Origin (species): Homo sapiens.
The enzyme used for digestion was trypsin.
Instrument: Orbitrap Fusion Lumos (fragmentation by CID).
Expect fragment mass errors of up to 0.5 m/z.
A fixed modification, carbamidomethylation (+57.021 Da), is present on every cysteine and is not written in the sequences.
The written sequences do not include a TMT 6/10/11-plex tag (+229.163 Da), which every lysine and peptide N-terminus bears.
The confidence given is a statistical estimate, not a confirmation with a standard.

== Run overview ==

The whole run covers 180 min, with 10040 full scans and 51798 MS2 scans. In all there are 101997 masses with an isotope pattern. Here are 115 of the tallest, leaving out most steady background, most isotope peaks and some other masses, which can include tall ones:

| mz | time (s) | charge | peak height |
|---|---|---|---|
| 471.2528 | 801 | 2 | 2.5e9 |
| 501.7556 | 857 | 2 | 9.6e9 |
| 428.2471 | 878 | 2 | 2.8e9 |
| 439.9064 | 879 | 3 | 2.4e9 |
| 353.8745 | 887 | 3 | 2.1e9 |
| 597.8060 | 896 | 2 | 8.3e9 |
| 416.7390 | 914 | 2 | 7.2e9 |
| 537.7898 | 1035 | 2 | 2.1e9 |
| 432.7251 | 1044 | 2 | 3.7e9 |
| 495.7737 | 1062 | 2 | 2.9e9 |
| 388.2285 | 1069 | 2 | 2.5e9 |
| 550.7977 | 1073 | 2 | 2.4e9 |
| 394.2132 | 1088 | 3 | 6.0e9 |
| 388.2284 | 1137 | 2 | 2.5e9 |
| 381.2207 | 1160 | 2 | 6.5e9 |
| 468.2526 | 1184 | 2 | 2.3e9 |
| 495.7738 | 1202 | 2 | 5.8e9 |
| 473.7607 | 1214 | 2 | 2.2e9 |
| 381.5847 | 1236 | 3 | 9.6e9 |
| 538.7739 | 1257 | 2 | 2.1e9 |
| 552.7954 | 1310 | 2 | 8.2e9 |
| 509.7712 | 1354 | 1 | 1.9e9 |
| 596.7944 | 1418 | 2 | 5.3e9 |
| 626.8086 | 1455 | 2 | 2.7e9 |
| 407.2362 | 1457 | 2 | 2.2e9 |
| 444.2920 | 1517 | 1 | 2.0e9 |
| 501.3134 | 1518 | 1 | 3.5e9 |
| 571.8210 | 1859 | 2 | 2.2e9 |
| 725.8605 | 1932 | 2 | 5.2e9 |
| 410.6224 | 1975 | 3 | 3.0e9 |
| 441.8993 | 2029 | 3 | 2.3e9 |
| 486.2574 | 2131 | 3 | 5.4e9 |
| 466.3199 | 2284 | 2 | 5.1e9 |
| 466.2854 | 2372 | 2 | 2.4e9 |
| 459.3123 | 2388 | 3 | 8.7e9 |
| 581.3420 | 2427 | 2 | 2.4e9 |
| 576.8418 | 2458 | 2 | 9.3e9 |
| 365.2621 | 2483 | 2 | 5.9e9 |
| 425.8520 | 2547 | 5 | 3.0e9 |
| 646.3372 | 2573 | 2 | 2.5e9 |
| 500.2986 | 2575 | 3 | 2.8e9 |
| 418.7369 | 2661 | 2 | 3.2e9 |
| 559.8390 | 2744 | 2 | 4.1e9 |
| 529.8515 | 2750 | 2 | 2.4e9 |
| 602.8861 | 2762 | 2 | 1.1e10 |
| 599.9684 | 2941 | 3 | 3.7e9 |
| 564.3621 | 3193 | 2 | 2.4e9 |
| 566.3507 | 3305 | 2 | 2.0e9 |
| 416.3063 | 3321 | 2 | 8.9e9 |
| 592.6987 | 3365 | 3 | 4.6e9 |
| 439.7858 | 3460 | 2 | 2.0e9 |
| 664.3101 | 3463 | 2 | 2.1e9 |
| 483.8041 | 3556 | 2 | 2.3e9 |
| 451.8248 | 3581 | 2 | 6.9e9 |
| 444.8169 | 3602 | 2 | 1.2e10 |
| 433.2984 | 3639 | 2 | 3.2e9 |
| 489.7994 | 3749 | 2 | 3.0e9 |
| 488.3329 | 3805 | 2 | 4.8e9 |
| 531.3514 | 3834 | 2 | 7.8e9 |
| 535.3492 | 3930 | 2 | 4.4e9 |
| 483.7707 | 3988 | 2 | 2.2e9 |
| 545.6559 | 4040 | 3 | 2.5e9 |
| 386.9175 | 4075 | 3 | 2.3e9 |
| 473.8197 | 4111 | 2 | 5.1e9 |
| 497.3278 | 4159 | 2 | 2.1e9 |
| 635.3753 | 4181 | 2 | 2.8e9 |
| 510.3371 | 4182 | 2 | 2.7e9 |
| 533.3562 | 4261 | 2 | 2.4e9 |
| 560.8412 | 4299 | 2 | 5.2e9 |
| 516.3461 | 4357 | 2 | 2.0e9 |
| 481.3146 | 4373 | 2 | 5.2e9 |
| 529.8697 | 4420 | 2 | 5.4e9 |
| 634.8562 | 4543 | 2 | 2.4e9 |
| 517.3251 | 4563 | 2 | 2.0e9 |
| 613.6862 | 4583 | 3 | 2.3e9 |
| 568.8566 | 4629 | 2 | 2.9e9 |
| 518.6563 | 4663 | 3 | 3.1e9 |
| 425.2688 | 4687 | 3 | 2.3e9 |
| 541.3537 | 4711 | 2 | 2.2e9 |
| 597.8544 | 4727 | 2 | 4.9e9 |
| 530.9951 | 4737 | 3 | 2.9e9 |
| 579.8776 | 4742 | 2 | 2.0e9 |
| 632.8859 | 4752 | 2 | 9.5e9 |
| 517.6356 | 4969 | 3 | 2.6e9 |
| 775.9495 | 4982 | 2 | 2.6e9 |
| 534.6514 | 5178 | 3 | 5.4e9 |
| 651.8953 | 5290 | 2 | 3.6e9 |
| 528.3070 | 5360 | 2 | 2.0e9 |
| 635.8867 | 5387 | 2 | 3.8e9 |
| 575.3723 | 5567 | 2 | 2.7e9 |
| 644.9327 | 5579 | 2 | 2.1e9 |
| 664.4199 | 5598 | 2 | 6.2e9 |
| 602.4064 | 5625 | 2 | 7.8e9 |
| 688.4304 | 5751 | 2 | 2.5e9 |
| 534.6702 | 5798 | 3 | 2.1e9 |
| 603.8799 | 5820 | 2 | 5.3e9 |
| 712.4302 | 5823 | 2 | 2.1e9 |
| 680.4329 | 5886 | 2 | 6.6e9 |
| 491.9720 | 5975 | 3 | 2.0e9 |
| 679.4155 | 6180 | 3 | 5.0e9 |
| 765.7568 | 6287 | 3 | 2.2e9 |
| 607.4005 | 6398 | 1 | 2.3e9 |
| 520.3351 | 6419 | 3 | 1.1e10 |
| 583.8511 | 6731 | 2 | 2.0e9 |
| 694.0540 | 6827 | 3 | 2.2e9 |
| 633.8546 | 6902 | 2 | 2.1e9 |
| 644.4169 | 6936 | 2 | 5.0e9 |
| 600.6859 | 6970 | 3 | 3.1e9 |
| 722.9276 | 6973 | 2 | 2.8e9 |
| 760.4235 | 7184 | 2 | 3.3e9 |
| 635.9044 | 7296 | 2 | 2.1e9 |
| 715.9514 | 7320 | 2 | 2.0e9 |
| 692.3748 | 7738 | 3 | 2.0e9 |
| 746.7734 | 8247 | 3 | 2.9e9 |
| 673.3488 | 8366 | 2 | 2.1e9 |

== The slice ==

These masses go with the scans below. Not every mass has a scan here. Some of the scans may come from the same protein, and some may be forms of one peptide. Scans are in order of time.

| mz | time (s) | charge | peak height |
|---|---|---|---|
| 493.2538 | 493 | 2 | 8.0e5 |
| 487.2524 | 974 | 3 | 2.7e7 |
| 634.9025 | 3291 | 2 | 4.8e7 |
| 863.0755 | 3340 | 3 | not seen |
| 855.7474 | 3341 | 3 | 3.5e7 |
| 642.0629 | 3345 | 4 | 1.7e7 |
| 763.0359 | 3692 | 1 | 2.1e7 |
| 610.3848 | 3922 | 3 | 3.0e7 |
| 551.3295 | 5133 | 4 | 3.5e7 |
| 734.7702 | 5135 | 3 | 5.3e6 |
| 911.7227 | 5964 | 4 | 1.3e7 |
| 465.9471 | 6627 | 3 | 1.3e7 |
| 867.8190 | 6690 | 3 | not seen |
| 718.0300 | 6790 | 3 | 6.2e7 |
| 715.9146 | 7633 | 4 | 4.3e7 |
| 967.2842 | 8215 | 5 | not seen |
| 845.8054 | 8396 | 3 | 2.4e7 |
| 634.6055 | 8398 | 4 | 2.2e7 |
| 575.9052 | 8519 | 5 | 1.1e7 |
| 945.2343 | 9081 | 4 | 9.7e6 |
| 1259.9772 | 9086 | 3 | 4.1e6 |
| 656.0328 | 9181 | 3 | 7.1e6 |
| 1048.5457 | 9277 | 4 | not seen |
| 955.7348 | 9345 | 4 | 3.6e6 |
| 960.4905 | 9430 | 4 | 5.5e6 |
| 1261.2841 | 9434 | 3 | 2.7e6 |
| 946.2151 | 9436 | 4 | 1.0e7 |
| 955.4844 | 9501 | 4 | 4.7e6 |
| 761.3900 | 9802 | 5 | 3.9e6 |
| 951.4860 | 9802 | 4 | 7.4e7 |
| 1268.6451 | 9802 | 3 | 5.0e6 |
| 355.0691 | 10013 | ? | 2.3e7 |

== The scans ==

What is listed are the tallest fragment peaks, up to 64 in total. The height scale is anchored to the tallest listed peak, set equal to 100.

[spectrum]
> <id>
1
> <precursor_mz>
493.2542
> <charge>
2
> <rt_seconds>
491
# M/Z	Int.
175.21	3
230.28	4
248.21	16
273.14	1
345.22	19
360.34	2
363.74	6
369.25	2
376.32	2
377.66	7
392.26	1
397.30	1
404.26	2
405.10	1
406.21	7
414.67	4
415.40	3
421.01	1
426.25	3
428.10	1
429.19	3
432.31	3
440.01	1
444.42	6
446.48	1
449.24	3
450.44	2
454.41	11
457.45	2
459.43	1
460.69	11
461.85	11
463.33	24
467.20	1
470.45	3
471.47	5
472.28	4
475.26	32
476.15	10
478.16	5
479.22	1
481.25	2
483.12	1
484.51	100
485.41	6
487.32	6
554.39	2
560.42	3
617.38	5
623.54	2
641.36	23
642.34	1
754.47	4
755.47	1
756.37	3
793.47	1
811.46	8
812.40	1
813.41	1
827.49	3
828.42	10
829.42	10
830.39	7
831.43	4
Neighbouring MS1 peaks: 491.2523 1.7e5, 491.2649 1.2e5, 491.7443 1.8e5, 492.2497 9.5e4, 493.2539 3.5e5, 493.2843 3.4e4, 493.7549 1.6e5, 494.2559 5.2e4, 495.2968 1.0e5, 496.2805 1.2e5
Peak labels: 175.21 -> y1, 345.22 -> b1, 426.25 -> y4, 432.31 -> b2, 484.51 -> parent-H2O^2, 554.39 -> y5, 560.42 -> b3, 617.38 -> b4, 641.36 -> y6, 642.34 -> y6 M+1, 754.47 -> b5, 755.47 -> b5 M+1, 811.46 -> b6, 812.40 -> b6 M+1
Peptide: DSQGHGR
Confidence: 0.98
From: Matrin-3 (MATR3, P43243)

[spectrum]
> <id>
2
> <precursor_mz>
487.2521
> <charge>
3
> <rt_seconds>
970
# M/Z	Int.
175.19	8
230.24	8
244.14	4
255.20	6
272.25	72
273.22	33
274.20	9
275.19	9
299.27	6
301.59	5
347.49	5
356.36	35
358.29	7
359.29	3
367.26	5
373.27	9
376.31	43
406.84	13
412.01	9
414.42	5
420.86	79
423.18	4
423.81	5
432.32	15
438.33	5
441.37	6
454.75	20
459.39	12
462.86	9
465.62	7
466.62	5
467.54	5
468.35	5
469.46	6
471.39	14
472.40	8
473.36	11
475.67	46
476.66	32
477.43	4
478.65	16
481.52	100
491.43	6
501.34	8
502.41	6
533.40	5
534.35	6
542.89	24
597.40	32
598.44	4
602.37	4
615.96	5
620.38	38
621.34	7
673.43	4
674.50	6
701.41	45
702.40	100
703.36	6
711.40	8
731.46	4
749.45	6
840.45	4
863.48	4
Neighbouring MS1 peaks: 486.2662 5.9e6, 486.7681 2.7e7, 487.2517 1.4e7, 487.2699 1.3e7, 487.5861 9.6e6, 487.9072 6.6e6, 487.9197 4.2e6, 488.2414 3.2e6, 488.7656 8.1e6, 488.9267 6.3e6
Peak labels: 356.36 -> b4^2, 358.29 -> y1-H2O, 367.26 -> b1, 376.31 -> y1, 412.01 -> b5-H2O^2, 420.86 -> b5^2, 432.32 -> y5^2, 468.35 -> b2, 473.36 -> y2-H2O, 481.52 -> parent-H2O^3, 491.43 -> y2, 542.89 -> b7^2, 597.40 -> b3, 598.44 -> b3 M+1, 602.37 -> y3-H2O, 620.38 -> y3, 621.34 -> y3 M+1, 711.40 -> b4, 749.45 -> y4, 840.45 -> b5, 863.48 -> y5
Peptide: HTENEEDK
Confidence: 0.99
From: Bifunctional coenzyme A synthase (COASY, Q13057)

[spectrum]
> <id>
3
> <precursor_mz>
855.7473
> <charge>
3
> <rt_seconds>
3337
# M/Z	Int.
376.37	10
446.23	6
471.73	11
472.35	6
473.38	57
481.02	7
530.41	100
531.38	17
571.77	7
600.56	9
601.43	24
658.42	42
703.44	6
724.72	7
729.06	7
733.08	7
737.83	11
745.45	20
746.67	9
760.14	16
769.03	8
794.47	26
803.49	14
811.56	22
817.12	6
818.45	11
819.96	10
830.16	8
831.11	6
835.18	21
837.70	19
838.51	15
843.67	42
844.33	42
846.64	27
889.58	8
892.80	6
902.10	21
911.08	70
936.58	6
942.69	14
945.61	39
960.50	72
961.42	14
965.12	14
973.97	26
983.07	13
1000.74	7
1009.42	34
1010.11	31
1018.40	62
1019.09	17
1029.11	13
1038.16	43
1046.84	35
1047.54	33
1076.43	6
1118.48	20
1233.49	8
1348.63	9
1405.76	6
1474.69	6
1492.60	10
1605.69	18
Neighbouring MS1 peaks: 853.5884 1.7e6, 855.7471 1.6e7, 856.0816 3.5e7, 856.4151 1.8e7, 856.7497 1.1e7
Peak labels: 376.37 -> y1, 446.23 -> b2, 473.38 -> y2, 530.41 -> y3, 531.38 -> y3 M+1, 600.56 -> y11-H2O^2, 601.43 -> y4, 658.42 -> y5, 703.44 -> b13^2, 724.72 -> y13^2, 737.83 -> b14-H2O^2, 745.45 -> y6, 760.14 -> y14^2, 794.47 -> b15-H2O^2 or y15-H2O^2, 803.49 -> b15^2 or y15^2, 818.45 -> b6, 830.16 -> y16-H2O^2, 846.64 -> y7, 889.58 -> b7, 902.10 -> b17-H2O^2, 911.08 -> b17^2, 945.61 -> b18-H2O^2, 960.50 -> b8 or y8, 973.97 -> b19-H2O^2, 983.07 -> b19^2, 1009.42 -> b20-H2O^2, 1018.40 -> b20^2, 1038.16 -> b21-H2O^2, 1046.84 -> b21^2, 1047.54 -> b9, 1118.48 -> b10, 1233.49 -> b11, 1348.63 -> b12, 1405.76 -> b13, 1474.69 -> b14-H2O, 1492.60 -> b14, 1605.69 -> b15
Peptide: SEGEGEAASADDGSLNTSGAGPK
Confidence: 0.99
From: BRISC and BRCA1-A complex member 1 (BABAM1, Q9NWV8)

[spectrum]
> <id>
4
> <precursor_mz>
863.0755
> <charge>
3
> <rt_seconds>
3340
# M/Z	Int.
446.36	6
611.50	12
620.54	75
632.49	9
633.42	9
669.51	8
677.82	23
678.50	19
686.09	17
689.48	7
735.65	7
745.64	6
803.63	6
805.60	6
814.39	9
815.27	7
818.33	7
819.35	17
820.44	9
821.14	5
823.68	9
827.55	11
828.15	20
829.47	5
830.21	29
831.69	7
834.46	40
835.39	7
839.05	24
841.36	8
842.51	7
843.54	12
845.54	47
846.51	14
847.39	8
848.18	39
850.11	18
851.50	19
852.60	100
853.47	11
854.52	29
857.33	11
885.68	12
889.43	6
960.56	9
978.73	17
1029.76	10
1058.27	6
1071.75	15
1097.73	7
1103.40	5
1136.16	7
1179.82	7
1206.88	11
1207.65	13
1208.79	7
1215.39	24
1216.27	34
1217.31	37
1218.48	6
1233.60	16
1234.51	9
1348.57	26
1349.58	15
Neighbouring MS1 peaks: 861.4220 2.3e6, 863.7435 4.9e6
Relative to scan 3, this peptide measures about 21.98 Da heavier. Shared peaks include scan 3's b2, b6, b7, b11 and y6. Shifted by that mass, divided by the ion's charge: scan 3's b20^2 to 1029.76, b21^2 to 1058.27, y13^2 to 735.65.
Peak labels: 446.36 -> b2, 632.49 -> b4, 677.82 -> y12^2, 686.09 -> b12^2, 689.48 -> b5, 735.65 -> y13^2, 745.64 -> y6, 814.39 -> y15^2 or b15^2, 818.33 -> b6, 829.47 -> y7-NH3, 850.11 -> y16^2, 857.33 -> parent-H2O^3, 885.68 -> y17^2, 889.43 -> b7, 960.56 -> y8 or b8, 978.73 -> y19^2, 1029.76 -> b20^2, 1058.27 -> b21^2, 1071.75 -> y21^2, 1097.73 -> b22-H2O^2, 1136.16 -> y22^2, 1233.60 -> b11, 1234.51 -> b11 M+1
Peptide: SEGEGEAASADDGSLNTSGAGPK with a sodium ion in place of a proton (+21.982 Da) (unlocalised)
Confidence: 0.90
From: BRISC and BRCA1-A complex member 1 (BABAM1, Q9NWV8)

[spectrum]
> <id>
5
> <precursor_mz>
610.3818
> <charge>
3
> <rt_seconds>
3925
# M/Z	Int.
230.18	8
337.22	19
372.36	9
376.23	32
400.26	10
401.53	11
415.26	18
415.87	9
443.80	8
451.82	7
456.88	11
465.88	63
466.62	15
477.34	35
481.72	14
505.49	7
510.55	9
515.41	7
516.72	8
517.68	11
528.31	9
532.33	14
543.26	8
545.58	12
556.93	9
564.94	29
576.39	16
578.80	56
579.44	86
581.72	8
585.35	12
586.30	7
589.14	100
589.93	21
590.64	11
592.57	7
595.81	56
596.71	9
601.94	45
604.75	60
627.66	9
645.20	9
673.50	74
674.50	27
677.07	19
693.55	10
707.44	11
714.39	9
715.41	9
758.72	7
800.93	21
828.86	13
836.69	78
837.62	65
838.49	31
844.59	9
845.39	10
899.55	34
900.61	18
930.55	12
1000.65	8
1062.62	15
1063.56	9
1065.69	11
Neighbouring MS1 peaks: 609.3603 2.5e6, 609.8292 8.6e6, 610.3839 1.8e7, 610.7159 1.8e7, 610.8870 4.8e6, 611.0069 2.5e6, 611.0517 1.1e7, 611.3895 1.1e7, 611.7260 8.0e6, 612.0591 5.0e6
Peak labels: 230.18 -> y2-H2O^2, 337.22 -> y4^2, 376.23 -> y1, 415.26 -> b3^2, 465.88 -> b4^2, 477.34 -> y2, 505.49 -> b5-H2O^2, 576.39 -> y3, 578.80 -> b6^2, 604.75 -> parent-H2O^3, 627.66 -> b7^2, 673.50 -> y4, 674.50 -> y4 M+1, 677.07 -> b8^2, 899.55 -> y6, 900.61 -> y6 M+1, 930.55 -> b4, 1000.65 -> y7
Peptide: LKETPEPVTK
Confidence: 0.99
From: Uncharacterized protein C3orf38 (C3orf38, Q5JPI3)

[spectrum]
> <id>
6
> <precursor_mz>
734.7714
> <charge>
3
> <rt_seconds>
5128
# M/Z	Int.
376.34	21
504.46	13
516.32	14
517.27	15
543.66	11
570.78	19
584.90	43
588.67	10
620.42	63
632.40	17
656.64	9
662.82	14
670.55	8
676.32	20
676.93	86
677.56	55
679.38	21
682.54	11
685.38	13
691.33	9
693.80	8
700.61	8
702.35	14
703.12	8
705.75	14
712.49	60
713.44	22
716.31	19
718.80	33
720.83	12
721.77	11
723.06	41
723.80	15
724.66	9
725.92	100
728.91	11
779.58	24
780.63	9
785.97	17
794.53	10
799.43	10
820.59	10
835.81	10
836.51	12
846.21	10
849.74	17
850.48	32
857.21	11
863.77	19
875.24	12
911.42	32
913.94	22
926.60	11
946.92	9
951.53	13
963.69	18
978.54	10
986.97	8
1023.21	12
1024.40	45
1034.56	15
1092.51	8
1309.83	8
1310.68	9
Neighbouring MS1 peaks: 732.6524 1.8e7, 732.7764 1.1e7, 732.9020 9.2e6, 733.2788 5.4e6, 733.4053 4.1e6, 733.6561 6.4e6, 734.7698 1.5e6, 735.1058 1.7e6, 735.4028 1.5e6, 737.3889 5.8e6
Peak labels: 376.34 -> y1, 504.46 -> y2, 516.32 -> b5^2, 584.90 -> b6^2, 620.42 -> b7^2, 632.40 -> y3, 670.55 -> y10^2, 676.93 -> b8^2, 712.49 -> b9^2, 728.91 -> parent-H2O^3, 779.58 -> y4, 780.63 -> y4 M+1, 785.97 -> b10^2, 850.48 -> y5, 863.77 -> b3, 913.94 -> y12^2 or b12^2, 963.69 -> y6, 1034.56 -> y7
Peptide: FKEPAHALAFQQK
Confidence: 0.99
From: RNA-binding protein 33 (RBM33, Q96EV2)

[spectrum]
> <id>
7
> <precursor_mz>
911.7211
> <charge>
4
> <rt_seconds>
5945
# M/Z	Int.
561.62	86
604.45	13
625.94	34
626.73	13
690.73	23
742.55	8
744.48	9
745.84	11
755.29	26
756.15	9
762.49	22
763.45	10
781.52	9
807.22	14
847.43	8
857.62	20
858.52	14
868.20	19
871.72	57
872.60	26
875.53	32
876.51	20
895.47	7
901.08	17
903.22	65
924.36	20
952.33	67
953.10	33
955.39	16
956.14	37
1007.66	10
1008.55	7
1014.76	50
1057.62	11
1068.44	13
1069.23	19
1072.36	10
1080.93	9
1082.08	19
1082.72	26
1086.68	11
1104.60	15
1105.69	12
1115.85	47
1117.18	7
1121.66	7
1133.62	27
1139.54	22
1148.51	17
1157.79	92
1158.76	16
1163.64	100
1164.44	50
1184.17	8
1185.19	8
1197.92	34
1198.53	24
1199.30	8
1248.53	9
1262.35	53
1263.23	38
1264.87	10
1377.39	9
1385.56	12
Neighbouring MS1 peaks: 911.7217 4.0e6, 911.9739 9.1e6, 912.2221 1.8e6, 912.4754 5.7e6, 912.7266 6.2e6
Peak labels: 561.62 -> y9^2, 604.45 -> b4, 625.94 -> y10^2, 742.55 -> b12^2, 762.49 -> b6, 763.45 -> b6 M+1, 781.52 -> y6-NH3, 807.22 -> b13^2, 868.20 -> y14^2, 871.72 -> b14^2, 875.53 -> b7, 876.51 -> b7 M+1, 903.22 -> y15^2, 952.33 -> y16^2, 1007.66 -> y8-NH3 or y17-H2O^2, 1068.44 -> b18^2, 1082.08 -> b27^3, 1104.60 -> y9-NH3, 1105.69 -> y9-NH3 M+1, 1121.66 -> y9, 1197.92 -> b20^2, 1262.35 -> b21^2, 1385.56 -> y23^2
Peptide: ASSEGTIPQVQREEPAPEEEEPLLLQRPER
Confidence: 0.99
From: U3 small nucleolar RNA-associated protein 14 homolog A (UTP14A, Q9BVJ6)

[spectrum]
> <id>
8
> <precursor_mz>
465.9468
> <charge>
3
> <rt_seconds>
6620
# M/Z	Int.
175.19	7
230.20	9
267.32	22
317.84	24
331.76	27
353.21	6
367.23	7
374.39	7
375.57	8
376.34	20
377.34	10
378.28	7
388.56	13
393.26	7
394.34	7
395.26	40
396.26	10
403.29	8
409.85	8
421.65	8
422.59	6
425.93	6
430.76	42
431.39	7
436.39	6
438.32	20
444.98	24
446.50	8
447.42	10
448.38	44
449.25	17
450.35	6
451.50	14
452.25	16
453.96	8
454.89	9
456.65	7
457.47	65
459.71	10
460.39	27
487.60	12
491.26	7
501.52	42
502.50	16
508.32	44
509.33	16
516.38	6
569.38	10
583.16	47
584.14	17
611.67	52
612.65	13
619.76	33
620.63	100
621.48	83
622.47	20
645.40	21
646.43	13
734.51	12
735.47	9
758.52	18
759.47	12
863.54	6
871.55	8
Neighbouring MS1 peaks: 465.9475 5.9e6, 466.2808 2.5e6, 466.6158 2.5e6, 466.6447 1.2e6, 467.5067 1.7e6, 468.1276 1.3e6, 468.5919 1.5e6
Peak labels: 175.19 -> y1, 267.32 -> b2^2, 331.76 -> b3^2, 388.56 -> b4^2, 395.26 -> y3, 396.26 -> y3 M+1, 444.98 -> b5^2, 491.26 -> y4-NH3, 501.52 -> b6^2, 508.32 -> y4, 509.33 -> y4 M+1, 516.38 -> b2-NH3, 583.16 -> b7^2, 611.67 -> b8^2, 645.40 -> b3-NH3, 734.51 -> y6, 863.54 -> y7
Peptide: FRELLLYGR
Confidence: 0.99
From: Protein transport protein Sec16A (SEC16A, O15027)

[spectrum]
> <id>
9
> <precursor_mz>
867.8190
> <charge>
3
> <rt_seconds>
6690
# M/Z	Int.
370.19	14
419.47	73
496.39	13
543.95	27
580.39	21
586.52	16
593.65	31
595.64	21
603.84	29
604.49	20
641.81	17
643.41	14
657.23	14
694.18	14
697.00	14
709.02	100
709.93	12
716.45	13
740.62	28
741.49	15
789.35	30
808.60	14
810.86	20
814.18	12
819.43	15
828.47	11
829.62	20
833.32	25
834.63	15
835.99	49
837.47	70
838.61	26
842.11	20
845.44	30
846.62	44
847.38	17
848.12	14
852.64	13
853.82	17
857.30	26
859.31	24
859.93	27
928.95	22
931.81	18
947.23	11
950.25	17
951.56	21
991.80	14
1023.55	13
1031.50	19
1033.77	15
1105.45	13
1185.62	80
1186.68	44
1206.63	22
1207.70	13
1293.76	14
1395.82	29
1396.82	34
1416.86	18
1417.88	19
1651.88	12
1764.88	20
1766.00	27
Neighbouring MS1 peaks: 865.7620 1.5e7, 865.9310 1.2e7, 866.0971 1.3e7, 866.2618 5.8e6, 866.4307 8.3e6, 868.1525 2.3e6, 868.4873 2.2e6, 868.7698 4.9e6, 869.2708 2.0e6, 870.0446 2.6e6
Peak labels: 419.47 -> y6^2, 586.52 -> y3, 593.65 -> b9^2, 603.84 -> y10^2, 641.81 -> b10^2, 643.41 -> y4 or b4, 709.02 -> y12^2, 740.62 -> y5 or b5, 837.47 -> y6, 838.61 -> y6 M+1, 931.81 -> y16^2 or b16^2, 951.56 -> y7, 1185.62 -> b9, 1186.68 -> b9 M+1, 1206.63 -> y10, 1207.70 -> y10 M+1, 1395.82 -> b11, 1416.86 -> y12, 1417.88 -> y12 M+1, 1764.88 -> b15, 1766.00 -> b15 M+1
Peptide: SPQTPSQMVPLPSANPPGPLK
Confidence: 0.90
From: B-cell CLL/lymphoma 9-like protein (BCL9L, Q86UU0)

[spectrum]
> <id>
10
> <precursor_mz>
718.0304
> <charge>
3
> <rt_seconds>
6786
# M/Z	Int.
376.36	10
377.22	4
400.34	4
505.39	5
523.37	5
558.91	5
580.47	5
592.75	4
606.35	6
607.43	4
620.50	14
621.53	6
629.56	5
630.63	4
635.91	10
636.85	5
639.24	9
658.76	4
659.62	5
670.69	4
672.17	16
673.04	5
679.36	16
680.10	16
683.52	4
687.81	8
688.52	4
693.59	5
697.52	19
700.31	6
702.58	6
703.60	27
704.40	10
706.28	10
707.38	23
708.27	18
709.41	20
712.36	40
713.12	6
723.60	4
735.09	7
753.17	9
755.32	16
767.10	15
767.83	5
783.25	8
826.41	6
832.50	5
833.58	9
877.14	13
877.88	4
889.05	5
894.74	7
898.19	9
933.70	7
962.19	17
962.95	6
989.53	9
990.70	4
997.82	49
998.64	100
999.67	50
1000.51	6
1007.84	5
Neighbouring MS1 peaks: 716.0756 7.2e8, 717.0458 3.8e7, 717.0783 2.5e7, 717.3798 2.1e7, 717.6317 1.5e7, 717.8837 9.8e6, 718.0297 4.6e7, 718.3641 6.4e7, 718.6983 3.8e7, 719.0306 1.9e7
Peak labels: 376.36 -> y1, 377.22 -> y1 M+1, 400.34 -> b2, 523.37 -> y2, 580.47 -> y8^2, 620.50 -> y3, 621.53 -> y3 M+1, 707.38 -> y4, 712.36 -> parent-H2O^3, 767.10 -> b12^2, 833.58 -> y12^2, 877.14 -> y13^2, 933.70 -> y14^2
Peptide: GISCMNTTLSESPFK with a sodium ion in place of a proton (+21.982 Da) (unlocalised)
Confidence: 0.90
From: Inorganic pyrophosphatase (PPA1, Q15181)

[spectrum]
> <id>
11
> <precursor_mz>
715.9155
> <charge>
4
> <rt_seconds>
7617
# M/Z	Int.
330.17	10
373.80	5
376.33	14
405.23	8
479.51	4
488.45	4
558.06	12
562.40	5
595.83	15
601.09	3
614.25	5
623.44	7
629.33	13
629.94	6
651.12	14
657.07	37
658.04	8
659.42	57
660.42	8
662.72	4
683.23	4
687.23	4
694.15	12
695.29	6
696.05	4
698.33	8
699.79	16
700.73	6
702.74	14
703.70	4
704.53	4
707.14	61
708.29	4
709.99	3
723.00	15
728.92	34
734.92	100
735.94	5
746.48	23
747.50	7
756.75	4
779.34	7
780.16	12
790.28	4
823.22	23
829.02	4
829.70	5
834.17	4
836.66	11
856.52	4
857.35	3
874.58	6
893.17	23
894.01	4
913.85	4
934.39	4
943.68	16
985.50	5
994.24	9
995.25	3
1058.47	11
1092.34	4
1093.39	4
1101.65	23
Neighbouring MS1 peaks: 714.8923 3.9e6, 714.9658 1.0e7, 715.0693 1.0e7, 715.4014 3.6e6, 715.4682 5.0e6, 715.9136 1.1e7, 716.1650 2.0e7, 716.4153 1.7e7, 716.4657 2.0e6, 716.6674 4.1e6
Peak labels: 330.17 -> y4^2, 376.33 -> y1, 562.40 -> y3, 595.83 -> y9^2, 659.42 -> y4, 660.42 -> y4 M+1, 723.00 -> b8^2, 746.48 -> y5, 747.50 -> y5 M+1, 780.16 -> b9^2, 829.70 -> y13^2, 836.66 -> b10^2, 856.52 -> y6-H2O, 874.58 -> y6, 893.17 -> b11^2, 943.68 -> y15^2 or b12^2, 994.24 -> b13^2, 1101.65 -> b15^2
Peptide: KEQMIDLQNLLTTQSPSVK
Confidence: 0.99
From: U3 small nucleolar RNA-associated protein 14 homolog A (UTP14A, Q9BVJ6)

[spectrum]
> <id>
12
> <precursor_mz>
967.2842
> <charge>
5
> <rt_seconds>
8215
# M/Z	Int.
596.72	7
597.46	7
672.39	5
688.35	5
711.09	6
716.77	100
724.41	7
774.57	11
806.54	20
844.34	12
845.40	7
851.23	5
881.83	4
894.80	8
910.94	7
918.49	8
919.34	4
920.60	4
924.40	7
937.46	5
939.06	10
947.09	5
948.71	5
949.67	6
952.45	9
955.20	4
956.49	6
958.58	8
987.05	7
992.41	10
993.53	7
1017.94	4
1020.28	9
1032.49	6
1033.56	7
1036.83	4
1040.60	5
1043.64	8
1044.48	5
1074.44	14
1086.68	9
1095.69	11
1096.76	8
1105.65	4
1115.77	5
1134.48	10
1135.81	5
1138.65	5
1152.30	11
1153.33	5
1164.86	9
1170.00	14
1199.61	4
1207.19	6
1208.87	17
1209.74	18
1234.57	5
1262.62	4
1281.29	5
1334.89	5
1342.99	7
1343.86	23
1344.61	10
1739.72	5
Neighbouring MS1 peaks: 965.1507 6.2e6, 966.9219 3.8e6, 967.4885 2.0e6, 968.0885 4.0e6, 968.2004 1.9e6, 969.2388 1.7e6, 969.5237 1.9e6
Peak labels: 716.77 -> y17^3, 774.57 -> b6, 806.54 -> y20^3, 894.80 -> y14^2, 952.45 -> y15^2, 992.41 -> b8, 993.53 -> b8 M+1, 1074.44 -> y17^2, 1086.68 -> b17-H2O^2, 1095.69 -> b17^2, 1152.30 -> b18^2 or y28^3, 1208.87 -> y20^2 or b19^2, 1343.86 -> y10
Peptide: SNTGGQAFPQCVFDHWQILPGDPFDNSSRPSQVVAETRK selected as M+1
Confidence: 0.15
Also possible: SNTGGQAFPQCVFDHWQILPGDPFDN[Deamidated]SSRPSQVVAETRK, probability 0.15
From: Elongation factor 2 (EEF2, P13639), if the peptide is right

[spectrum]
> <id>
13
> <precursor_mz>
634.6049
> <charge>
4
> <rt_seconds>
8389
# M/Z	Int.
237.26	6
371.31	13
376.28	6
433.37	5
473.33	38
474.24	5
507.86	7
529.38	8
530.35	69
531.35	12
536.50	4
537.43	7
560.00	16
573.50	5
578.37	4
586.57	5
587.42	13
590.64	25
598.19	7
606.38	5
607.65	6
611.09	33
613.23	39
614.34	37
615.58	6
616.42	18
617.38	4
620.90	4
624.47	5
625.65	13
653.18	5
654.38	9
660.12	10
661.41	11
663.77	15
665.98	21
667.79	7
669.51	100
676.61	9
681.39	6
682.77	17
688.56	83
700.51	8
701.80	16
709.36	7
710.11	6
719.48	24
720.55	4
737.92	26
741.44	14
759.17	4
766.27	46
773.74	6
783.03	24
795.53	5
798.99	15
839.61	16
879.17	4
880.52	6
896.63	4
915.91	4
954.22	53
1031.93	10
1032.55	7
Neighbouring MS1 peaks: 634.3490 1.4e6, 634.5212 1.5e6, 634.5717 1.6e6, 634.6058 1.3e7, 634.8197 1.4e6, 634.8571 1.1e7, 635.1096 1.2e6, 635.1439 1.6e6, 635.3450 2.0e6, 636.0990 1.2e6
Peak labels: 237.26 -> y2^2, 376.28 -> y1, 473.33 -> y2, 474.24 -> y2 M+1, 530.35 -> y3, 531.35 -> y3 M+1, 537.43 -> b5^2, 560.00 -> y8^2, 587.42 -> b1, 665.98 -> b7^2, 688.56 -> a2, 700.51 -> b8-H2O^2, 709.36 -> b8^2, 783.03 -> b9^2, 839.61 -> b10^2, 896.63 -> b11^2, 954.22 -> b12^2, 1031.93 -> b14^2
Peptide: KEDELWASFLNDVGPK
Confidence: 0.99
From: Craniofacial development protein 1 (CFDP1, Q9UEE9)

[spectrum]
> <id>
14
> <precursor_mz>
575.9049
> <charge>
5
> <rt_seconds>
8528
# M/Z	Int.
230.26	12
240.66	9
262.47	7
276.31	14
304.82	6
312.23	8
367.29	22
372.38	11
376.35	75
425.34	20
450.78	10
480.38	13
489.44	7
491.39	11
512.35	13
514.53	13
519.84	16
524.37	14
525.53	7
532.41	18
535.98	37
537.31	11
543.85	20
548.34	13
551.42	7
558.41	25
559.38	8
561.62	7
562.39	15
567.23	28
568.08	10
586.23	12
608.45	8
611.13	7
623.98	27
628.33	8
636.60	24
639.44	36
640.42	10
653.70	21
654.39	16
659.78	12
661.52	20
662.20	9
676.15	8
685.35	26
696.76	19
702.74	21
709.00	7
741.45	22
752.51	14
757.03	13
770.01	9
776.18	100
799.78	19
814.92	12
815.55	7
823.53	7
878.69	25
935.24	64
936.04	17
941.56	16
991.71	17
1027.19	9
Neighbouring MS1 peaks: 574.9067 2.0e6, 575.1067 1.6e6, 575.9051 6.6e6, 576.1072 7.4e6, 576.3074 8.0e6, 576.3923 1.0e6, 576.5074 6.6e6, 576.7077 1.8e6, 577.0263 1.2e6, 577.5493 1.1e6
Peak labels: 276.31 -> b3^2, 304.82 -> b4^2, 312.23 -> y2, 367.29 -> b1, 425.34 -> y3, 450.78 -> b6^2, 480.38 -> b2, 524.37 -> y4, 535.98 -> y14^3, 551.42 -> b3, 608.45 -> b4, 636.60 -> b9^2, 639.44 -> y5, 640.42 -> y5 M+1, 709.00 -> b17^3, 752.51 -> y6, 757.03 -> y19^3, 776.18 -> y20^3, 823.53 -> y7, 878.69 -> b13^2, 935.24 -> b14^2, 991.71 -> b15^2, 1027.19 -> b16^2
Peptide: HLAGYEQQDAHEFLIAALDVLHR
Confidence: 0.99
From: Ubiquitin carboxyl-terminal hydrolase 22 (USP22, Q9UPT9)

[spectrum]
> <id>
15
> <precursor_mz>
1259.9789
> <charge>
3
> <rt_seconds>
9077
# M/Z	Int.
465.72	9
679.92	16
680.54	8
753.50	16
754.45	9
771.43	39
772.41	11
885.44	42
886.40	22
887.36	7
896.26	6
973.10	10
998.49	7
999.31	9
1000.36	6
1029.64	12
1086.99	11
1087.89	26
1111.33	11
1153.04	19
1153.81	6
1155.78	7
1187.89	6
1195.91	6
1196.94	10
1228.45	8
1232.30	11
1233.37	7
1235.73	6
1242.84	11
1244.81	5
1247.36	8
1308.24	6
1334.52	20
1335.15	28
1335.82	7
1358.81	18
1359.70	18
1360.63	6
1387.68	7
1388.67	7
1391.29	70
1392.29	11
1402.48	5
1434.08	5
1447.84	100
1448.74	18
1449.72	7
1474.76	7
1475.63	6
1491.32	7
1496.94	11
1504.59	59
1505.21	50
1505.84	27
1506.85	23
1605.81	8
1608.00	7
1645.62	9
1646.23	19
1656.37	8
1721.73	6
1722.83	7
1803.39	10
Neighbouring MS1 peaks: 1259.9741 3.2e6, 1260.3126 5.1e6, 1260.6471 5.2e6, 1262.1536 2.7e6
Peak labels: 465.72 -> b4^2, 679.92 -> b8^2, 753.50 -> b9^2, 771.43 -> y7, 772.41 -> y7 M+1, 885.44 -> y8, 886.40 -> y8 M+1, 973.10 -> b13^2, 998.49 -> y9, 1029.64 -> b14^2, 1086.99 -> b15^2, 1153.04 -> b16^2, 1334.52 -> b19^2, 1358.81 -> b8, 1359.70 -> b8 M+1, 1387.68 -> y12, 1388.67 -> y12 M+1, 1474.76 -> y13, 1475.63 -> y13 M+1, 1504.59 -> b22^2, 1505.84 -> b9, 1506.85 -> b9 M+1, 1605.81 -> y14, 1645.62 -> b25^2
Peptide: DKLDTLVDFPINDLDMSEFLINPNAGPCR
Confidence: 0.99
From: Ubiquitin carboxyl-terminal hydrolase 15 (USP15, Q9Y4E8)

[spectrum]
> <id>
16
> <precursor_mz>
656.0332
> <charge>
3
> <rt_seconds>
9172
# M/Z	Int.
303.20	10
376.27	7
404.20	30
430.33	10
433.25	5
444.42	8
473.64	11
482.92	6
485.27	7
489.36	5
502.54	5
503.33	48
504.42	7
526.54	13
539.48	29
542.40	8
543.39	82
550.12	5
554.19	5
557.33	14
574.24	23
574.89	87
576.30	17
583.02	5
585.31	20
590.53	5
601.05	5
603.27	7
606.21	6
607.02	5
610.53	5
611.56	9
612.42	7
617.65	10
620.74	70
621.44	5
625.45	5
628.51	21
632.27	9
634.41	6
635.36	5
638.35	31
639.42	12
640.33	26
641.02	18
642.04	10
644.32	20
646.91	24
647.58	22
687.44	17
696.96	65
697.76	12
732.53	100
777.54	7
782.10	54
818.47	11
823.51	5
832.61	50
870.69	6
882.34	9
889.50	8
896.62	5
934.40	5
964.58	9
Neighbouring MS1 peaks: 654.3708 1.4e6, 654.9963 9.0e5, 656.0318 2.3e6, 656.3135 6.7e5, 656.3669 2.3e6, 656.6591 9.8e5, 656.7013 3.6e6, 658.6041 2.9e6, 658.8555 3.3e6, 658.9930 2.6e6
Peak labels: 303.20 -> y2, 404.20 -> y3, 485.27 -> y4-H2O, 503.33 -> y4, 504.42 -> y4 M+1, 539.48 -> b7^2, 557.33 -> y5-NH3, 574.24 -> y5, 574.89 -> b8^2, 640.33 -> b9^2, 687.44 -> y6, 696.96 -> b10^2, 732.53 -> b11^2, 782.10 -> b12^2, 818.47 -> y7, 832.61 -> b13^2, 889.50 -> y8, 896.62 -> b14^2, 964.58 -> b6
Peptide: EELYTVLAMIAVTQR
Confidence: 0.90
From: Synergin gamma (SYNRG, Q9UMZ2)

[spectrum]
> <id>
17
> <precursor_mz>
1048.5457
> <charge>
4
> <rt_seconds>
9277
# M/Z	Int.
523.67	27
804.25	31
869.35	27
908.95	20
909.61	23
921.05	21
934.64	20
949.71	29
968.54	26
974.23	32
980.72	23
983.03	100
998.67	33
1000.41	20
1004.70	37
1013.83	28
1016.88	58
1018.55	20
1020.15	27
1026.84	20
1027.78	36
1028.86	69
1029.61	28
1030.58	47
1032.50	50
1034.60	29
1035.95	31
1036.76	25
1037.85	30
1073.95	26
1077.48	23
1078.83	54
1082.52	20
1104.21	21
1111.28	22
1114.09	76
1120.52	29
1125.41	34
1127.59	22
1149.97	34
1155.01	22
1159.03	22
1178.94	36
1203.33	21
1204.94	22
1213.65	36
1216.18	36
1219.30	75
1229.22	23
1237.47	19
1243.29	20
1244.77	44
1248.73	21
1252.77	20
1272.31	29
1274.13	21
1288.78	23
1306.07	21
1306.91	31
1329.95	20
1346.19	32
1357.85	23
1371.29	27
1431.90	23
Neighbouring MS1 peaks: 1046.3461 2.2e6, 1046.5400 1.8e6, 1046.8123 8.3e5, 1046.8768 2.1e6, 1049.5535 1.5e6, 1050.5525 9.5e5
Peak labels: 804.25 -> b5, 1018.55 -> b17^2 or a7, 1078.83 -> y17^2, 1114.09 -> y18^2, 1125.41 -> b19^2, 1149.97 -> y19^2, 1213.65 -> y20^2, 1248.73 -> b9, 1288.78 -> b21^2, 1306.91 -> y22^2, 1371.29 -> y23^2
Peptide: INEAFIEMATTEDAQAAVDYYTTTPALVFGKPVR
Confidence: 0.90
From: Matrin-3 (MATR3, P43243)

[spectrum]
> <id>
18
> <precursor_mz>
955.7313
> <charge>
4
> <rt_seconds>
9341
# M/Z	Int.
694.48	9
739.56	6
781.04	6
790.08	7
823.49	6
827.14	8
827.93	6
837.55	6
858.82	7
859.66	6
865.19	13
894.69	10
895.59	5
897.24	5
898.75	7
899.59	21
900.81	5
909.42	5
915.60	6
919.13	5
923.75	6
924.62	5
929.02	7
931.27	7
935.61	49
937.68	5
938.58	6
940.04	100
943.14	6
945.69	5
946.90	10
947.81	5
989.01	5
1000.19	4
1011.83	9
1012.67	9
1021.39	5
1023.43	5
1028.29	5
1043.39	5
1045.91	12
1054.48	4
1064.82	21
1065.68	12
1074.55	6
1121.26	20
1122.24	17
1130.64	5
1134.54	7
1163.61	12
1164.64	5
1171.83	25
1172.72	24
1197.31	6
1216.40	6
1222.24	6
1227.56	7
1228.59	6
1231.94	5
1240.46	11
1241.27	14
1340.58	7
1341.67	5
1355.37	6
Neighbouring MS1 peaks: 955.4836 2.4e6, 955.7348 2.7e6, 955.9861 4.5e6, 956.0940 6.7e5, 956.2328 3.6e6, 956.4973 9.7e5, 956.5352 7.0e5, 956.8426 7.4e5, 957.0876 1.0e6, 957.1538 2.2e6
Peak labels: 694.48 -> b4, 823.49 -> b5, 865.19 -> y20^3, 894.69 -> b6, 895.59 -> b6 M+1, 899.59 -> y13^2, 1011.83 -> b16^2, 1227.56 -> b9, 1228.59 -> b9 M+1, 1240.46 -> y19^2, 1340.58 -> b10, 1341.67 -> b10 M+1
Peptide: TTFDEAM[Oxidation]ADLHTLSEDSYKDSTLIMQ[Deamidated]LLR
Confidence: 0.45
Also possible: TTFDEAM[Oxidation]ADLHTLSEDSYKDSTLIMQLLR selected as M+1, probability 0.30
The extra dalton could be deamidation or an isotope peak.
From: 14-3-3 protein sigma (SFN, P31947), if the peptide is right

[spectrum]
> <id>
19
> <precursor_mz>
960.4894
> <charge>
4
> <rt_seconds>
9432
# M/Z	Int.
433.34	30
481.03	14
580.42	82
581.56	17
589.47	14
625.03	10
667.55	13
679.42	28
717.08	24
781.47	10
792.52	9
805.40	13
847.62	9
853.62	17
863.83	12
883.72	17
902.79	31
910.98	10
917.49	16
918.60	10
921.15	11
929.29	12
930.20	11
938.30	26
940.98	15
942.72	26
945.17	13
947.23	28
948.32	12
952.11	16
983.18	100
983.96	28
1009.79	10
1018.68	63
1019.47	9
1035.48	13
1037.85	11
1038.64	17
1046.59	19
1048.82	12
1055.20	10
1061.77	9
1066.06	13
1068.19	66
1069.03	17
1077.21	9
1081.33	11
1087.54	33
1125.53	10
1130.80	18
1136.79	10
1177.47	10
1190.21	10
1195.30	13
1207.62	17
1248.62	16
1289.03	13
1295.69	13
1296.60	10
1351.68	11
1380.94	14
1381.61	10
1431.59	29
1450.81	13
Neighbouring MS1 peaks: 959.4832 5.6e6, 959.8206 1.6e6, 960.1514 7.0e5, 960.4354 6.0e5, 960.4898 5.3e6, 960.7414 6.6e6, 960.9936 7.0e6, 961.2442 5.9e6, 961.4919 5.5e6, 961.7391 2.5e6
Compared with scan 17, the neutral mass is about 352.23 Da lighter. Recurring here: scan 17's b9 and b19^2. Shifted by that mass, divided by the ion's charge: that scan's y17^2 to 902.79 (y14^2 here), y18^2 to 938.30 (y15^2 here), y20^2 to 1037.85 (y17^2 here), y22^2 to 1130.80 (y19^2 here), y23^2 to 1195.30 (y20^2 here).
Peak labels: 433.34 -> y2, 481.03 -> y7^2, 580.42 -> y3, 581.56 -> y3 M+1, 679.42 -> y4, 792.52 -> y5, 902.79 -> y14^2, 917.49 -> b6, 918.60 -> b6 M+1, 938.30 -> y15^2, 983.18 -> b16^2, 1018.68 -> b17^2, 1037.85 -> y17^2, 1046.59 -> b7, 1061.77 -> y8, 1068.19 -> b18^2, 1125.53 -> b19^2, 1130.80 -> y19^2, 1195.30 -> y20^2, 1248.62 -> b9, 1450.81 -> b11
Peptide: INEAFIEMATTEDAQAAVDYYTTTPALVFGK
Confidence: 0.99
From: Matrin-3 (MATR3, P43243)

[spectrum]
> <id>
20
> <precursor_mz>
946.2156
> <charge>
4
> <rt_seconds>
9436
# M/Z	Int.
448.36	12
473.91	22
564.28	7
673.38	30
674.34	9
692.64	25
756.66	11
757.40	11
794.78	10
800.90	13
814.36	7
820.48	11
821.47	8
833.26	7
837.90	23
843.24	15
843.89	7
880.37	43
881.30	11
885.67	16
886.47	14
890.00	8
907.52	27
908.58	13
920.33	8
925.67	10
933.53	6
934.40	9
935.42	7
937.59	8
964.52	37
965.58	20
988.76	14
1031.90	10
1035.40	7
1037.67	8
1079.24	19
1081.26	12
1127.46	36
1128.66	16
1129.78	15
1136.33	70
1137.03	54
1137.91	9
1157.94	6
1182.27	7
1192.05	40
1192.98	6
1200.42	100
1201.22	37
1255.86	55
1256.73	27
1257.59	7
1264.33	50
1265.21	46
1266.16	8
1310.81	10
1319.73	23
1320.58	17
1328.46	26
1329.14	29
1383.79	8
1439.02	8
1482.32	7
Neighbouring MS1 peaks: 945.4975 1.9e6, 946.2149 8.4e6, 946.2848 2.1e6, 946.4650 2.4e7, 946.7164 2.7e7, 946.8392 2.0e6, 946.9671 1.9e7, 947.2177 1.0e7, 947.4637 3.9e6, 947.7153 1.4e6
Peak labels: 448.36 -> b2, 564.28 -> b8^2, 673.38 -> b4, 674.34 -> b4 M+1, 820.48 -> b5, 843.24 -> y21^3, 907.52 -> b6, 908.58 -> b6 M+1, 925.67 -> y16-H2O^2, 934.40 -> y16^2 or y23-H2O^3, 964.52 -> b7, 965.58 -> b7 M+1, 1079.24 -> b16^2, 1136.33 -> y19^2, 1200.42 -> y20^2, 1264.33 -> y21^2, 1328.46 -> y22^2, 1383.79 -> b10
Peptide: FAPQFSGYQQQDCQELLAFLLDGLHEDLNR
Confidence: 0.90
From: Ubiquitin carboxyl-terminal hydrolase 15 (USP15, Q9Y4E8)

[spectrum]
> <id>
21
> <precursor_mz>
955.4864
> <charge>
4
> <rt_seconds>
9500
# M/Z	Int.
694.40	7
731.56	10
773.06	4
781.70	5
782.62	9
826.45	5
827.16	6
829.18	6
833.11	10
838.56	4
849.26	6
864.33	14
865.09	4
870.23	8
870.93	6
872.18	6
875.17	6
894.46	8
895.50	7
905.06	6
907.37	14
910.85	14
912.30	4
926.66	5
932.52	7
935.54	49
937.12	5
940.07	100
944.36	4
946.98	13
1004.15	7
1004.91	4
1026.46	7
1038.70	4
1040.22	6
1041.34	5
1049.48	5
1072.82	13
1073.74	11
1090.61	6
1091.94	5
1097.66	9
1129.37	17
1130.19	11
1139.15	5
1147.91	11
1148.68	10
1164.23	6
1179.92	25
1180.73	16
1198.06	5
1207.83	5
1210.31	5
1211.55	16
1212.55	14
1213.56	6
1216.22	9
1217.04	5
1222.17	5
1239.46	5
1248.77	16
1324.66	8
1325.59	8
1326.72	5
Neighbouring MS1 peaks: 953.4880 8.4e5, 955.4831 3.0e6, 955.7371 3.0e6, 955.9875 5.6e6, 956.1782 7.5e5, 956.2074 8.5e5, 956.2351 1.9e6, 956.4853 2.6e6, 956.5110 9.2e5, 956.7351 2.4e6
Peak labels: 694.40 -> b4, 731.56 -> b11^2, 894.46 -> b6, 907.37 -> y13^2, 910.85 -> b20^3, 1004.15 -> b16^2, 1072.82 -> y16^2, 1090.61 -> y9, 1097.66 -> b25^3, 1129.37 -> y17^2 or b18^2, 1179.92 -> y18^2, 1211.55 -> b9, 1212.55 -> b9 M+1, 1324.66 -> b10, 1325.59 -> b10 M+1
Peptide: TTFDEAMADLHTLSEDSYKDSTLIM[Oxidation]QLLR
Confidence: 0.98
From: 14-3-3 protein sigma (SFN, P31947)

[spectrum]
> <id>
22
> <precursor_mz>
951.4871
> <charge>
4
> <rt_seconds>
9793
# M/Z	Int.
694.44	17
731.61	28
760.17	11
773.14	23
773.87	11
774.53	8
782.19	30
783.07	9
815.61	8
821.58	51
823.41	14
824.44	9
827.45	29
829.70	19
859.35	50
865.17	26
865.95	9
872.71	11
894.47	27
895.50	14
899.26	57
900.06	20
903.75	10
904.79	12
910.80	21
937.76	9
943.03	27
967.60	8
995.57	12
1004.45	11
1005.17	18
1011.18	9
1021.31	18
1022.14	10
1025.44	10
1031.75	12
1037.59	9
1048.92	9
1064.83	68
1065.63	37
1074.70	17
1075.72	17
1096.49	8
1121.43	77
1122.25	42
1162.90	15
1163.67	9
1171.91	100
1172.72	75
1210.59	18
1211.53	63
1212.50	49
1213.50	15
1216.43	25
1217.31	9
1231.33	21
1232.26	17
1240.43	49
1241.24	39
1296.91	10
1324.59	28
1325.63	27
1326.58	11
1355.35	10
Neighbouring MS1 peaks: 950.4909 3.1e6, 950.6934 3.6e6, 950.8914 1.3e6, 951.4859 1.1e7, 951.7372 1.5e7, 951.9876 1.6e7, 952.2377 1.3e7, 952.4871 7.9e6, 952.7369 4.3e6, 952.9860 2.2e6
Relative to scan 21, this peptide measures about 16.00 Da lighter. Shared peaks include that scan's b4, b6, b9, b10 and b11^2. Moved by the same mass, divided by the ion's charge: scan 21's y9 to 1074.70, y13^2 to 899.26, y16^2 to 1064.83, y18^2 to 1171.91.
Peak labels: 694.44 -> b4, 731.61 -> b11^2, 782.19 -> b12^2, 823.41 -> b5, 824.44 -> b5 M+1, 894.47 -> b6, 895.50 -> b6 M+1, 899.26 -> y13^2, 1021.31 -> y15^2, 1025.44 -> b7, 1064.83 -> y16^2, 1074.70 -> y9, 1096.49 -> b8, 1121.43 -> y17^2, 1171.91 -> y18^2, 1211.53 -> b9, 1212.50 -> b9 M+1, 1240.43 -> y19^2, 1296.91 -> y20^2, 1324.59 -> b10, 1325.63 -> b10 M+1
Peptide: TTFDEAMADLHTLSEDSYKDSTLIMQLLR
Confidence: 0.99
From: 14-3-3 protein sigma (SFN, P31947)

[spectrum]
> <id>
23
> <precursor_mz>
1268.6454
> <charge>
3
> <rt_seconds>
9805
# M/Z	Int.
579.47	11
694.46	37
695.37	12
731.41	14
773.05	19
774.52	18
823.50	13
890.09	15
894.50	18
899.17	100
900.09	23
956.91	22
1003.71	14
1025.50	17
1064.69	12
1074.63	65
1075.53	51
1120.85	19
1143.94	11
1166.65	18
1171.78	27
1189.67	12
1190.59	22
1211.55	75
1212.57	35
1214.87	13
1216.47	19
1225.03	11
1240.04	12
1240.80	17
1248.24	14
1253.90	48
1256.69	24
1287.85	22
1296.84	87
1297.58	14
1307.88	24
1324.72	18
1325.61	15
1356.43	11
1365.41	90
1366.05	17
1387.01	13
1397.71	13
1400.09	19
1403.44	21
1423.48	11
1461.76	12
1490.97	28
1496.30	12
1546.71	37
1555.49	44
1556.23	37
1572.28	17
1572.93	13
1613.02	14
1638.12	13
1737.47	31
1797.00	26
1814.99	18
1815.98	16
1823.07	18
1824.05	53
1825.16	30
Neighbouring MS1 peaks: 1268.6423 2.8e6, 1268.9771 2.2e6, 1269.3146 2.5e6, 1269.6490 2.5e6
Peak labels: 579.47 -> b3, 694.46 -> b4, 695.37 -> b4 M+1, 731.41 -> b11^2, 823.50 -> b5, 894.50 -> b6, 899.17 -> y13^2, 956.91 -> y14^2, 1025.50 -> b7, 1064.69 -> y16^2, 1074.63 -> y9, 1075.53 -> y9 M+1, 1171.78 -> y18^2, 1189.67 -> y10, 1211.55 -> b9, 1212.57 -> b9 M+1, 1240.04 -> y19^2, 1287.85 -> y20-H2O^2, 1296.84 -> y20^2, 1307.88 -> b19^2, 1324.72 -> b10, 1325.61 -> b10 M+1, 1365.41 -> b20^2, 1461.76 -> b11, 1490.97 -> y24^2, 1555.49 -> y25^2, 1572.28 -> b24^2, 1613.02 -> y26^2, 1638.12 -> b25^2, 1797.00 -> y13, 1814.99 -> b28^2
Peptide: TTFDEAMADLHTLSEDSYKDSTLIMQLLR selected as M+1
Confidence: 0.99
From: 14-3-3 protein sigma (SFN, P31947)

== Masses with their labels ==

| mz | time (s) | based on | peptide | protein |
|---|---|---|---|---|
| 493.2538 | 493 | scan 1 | DSQGHGR | MATR3 |
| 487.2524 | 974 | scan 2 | HTENEEDK | COASY |
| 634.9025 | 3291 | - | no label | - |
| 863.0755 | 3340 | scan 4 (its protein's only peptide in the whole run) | SEGEGEAASADDGSLNTSGAGPK + a sodium ion in place of a proton (+21.982 Da) (site open) | BABAM1 (rests on one peptide) |
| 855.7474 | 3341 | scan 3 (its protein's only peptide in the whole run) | SEGEGEAASADDGSLNTSGAGPK | BABAM1 (rests on one peptide) |
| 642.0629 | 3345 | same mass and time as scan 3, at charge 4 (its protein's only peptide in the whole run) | SEGEGEAASADDGSLNTSGAGPK | BABAM1 (rests on one peptide) |
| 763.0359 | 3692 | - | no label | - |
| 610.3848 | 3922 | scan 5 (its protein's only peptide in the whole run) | LKETPEPVTK | C3orf38 (rests on one peptide) |
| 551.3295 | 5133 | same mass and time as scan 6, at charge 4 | FKEPAHALAFQQK | RBM33 |
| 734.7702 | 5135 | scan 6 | FKEPAHALAFQQK | RBM33 |
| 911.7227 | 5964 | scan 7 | ASSEGTIPQVQREEPAPEEEEPLLLQRPER | UTP14A |
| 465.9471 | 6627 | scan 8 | FRELLLYGR | SEC16A |
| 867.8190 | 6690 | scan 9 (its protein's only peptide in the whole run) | SPQTPSQMVPLPSANPPGPLK | BCL9L (rests on one peptide) |
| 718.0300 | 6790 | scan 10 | GISCMNTTLSESPFK + a sodium ion in place of a proton (+21.982 Da) (site open) | PPA1 |
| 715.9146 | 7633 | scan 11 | KEQMIDLQNLLTTQSPSVK | UTP14A |
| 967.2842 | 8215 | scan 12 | SNTGGQAFPQCVFDHWQILPGDPFDNSSRPSQVVAETRK selected as M+1 (only a guess) | EEF2, if the peptide is right |
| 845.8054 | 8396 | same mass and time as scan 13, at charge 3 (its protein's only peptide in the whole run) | KEDELWASFLNDVGPK | CFDP1 (rests on one peptide) |
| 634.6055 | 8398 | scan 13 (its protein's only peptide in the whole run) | KEDELWASFLNDVGPK | CFDP1 (rests on one peptide) |
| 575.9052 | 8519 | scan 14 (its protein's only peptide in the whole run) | HLAGYEQQDAHEFLIAALDVLHR | USP22 (rests on one peptide) |
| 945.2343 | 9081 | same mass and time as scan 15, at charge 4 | DKLDTLVDFPINDLDMSEFLINPNAGPCR | USP15 |
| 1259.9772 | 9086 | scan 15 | DKLDTLVDFPINDLDMSEFLINPNAGPCR | USP15 |
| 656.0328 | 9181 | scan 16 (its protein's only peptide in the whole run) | EELYTVLAMIAVTQR | SYNRG (rests on one peptide) |
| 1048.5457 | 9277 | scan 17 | INEAFIEMATTEDAQAAVDYYTTTPALVFGKPVR | MATR3 |
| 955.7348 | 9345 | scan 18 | TTFDEAM[Oxidation]ADLHTLSEDSYKDSTLIMQ[Deamidated]LLR (only a guess) | SFN, if the peptide is right |
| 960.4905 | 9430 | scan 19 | INEAFIEMATTEDAQAAVDYYTTTPALVFGK | MATR3 |
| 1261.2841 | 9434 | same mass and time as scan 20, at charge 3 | FAPQFSGYQQQDCQELLAFLLDGLHEDLNR | USP15 |
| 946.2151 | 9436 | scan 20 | FAPQFSGYQQQDCQELLAFLLDGLHEDLNR | USP15 |
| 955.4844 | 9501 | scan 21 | TTFDEAMADLHTLSEDSYKDSTLIM[Oxidation]QLLR | SFN |
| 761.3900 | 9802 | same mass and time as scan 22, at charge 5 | TTFDEAMADLHTLSEDSYKDSTLIMQLLR | SFN |
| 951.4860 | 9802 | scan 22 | TTFDEAMADLHTLSEDSYKDSTLIMQLLR | SFN |
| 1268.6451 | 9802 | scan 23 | TTFDEAMADLHTLSEDSYKDSTLIMQLLR selected as M+1 | SFN |
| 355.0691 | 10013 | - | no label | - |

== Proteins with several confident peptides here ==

- Scans 1, 17 and 19: 3 peptides of Matrin-3 (MATR3, P43243). These scans cover residues 13-19 and 434-467 of its 847 residues.
- Scans 7 and 11: 2 peptides of U3 small nucleolar RNA-associated protein 14 homolog A (UTP14A, Q9BVJ6). These scans cover residues 478-507 and 555-573 of its 771 residues.
- Scans 15 and 20: 2 peptides of Ubiquitin carboxyl-terminal hydrolase 15 (USP15, Q9Y4E8). These scans cover residues 369-398 and 846-874 of its 981 residues.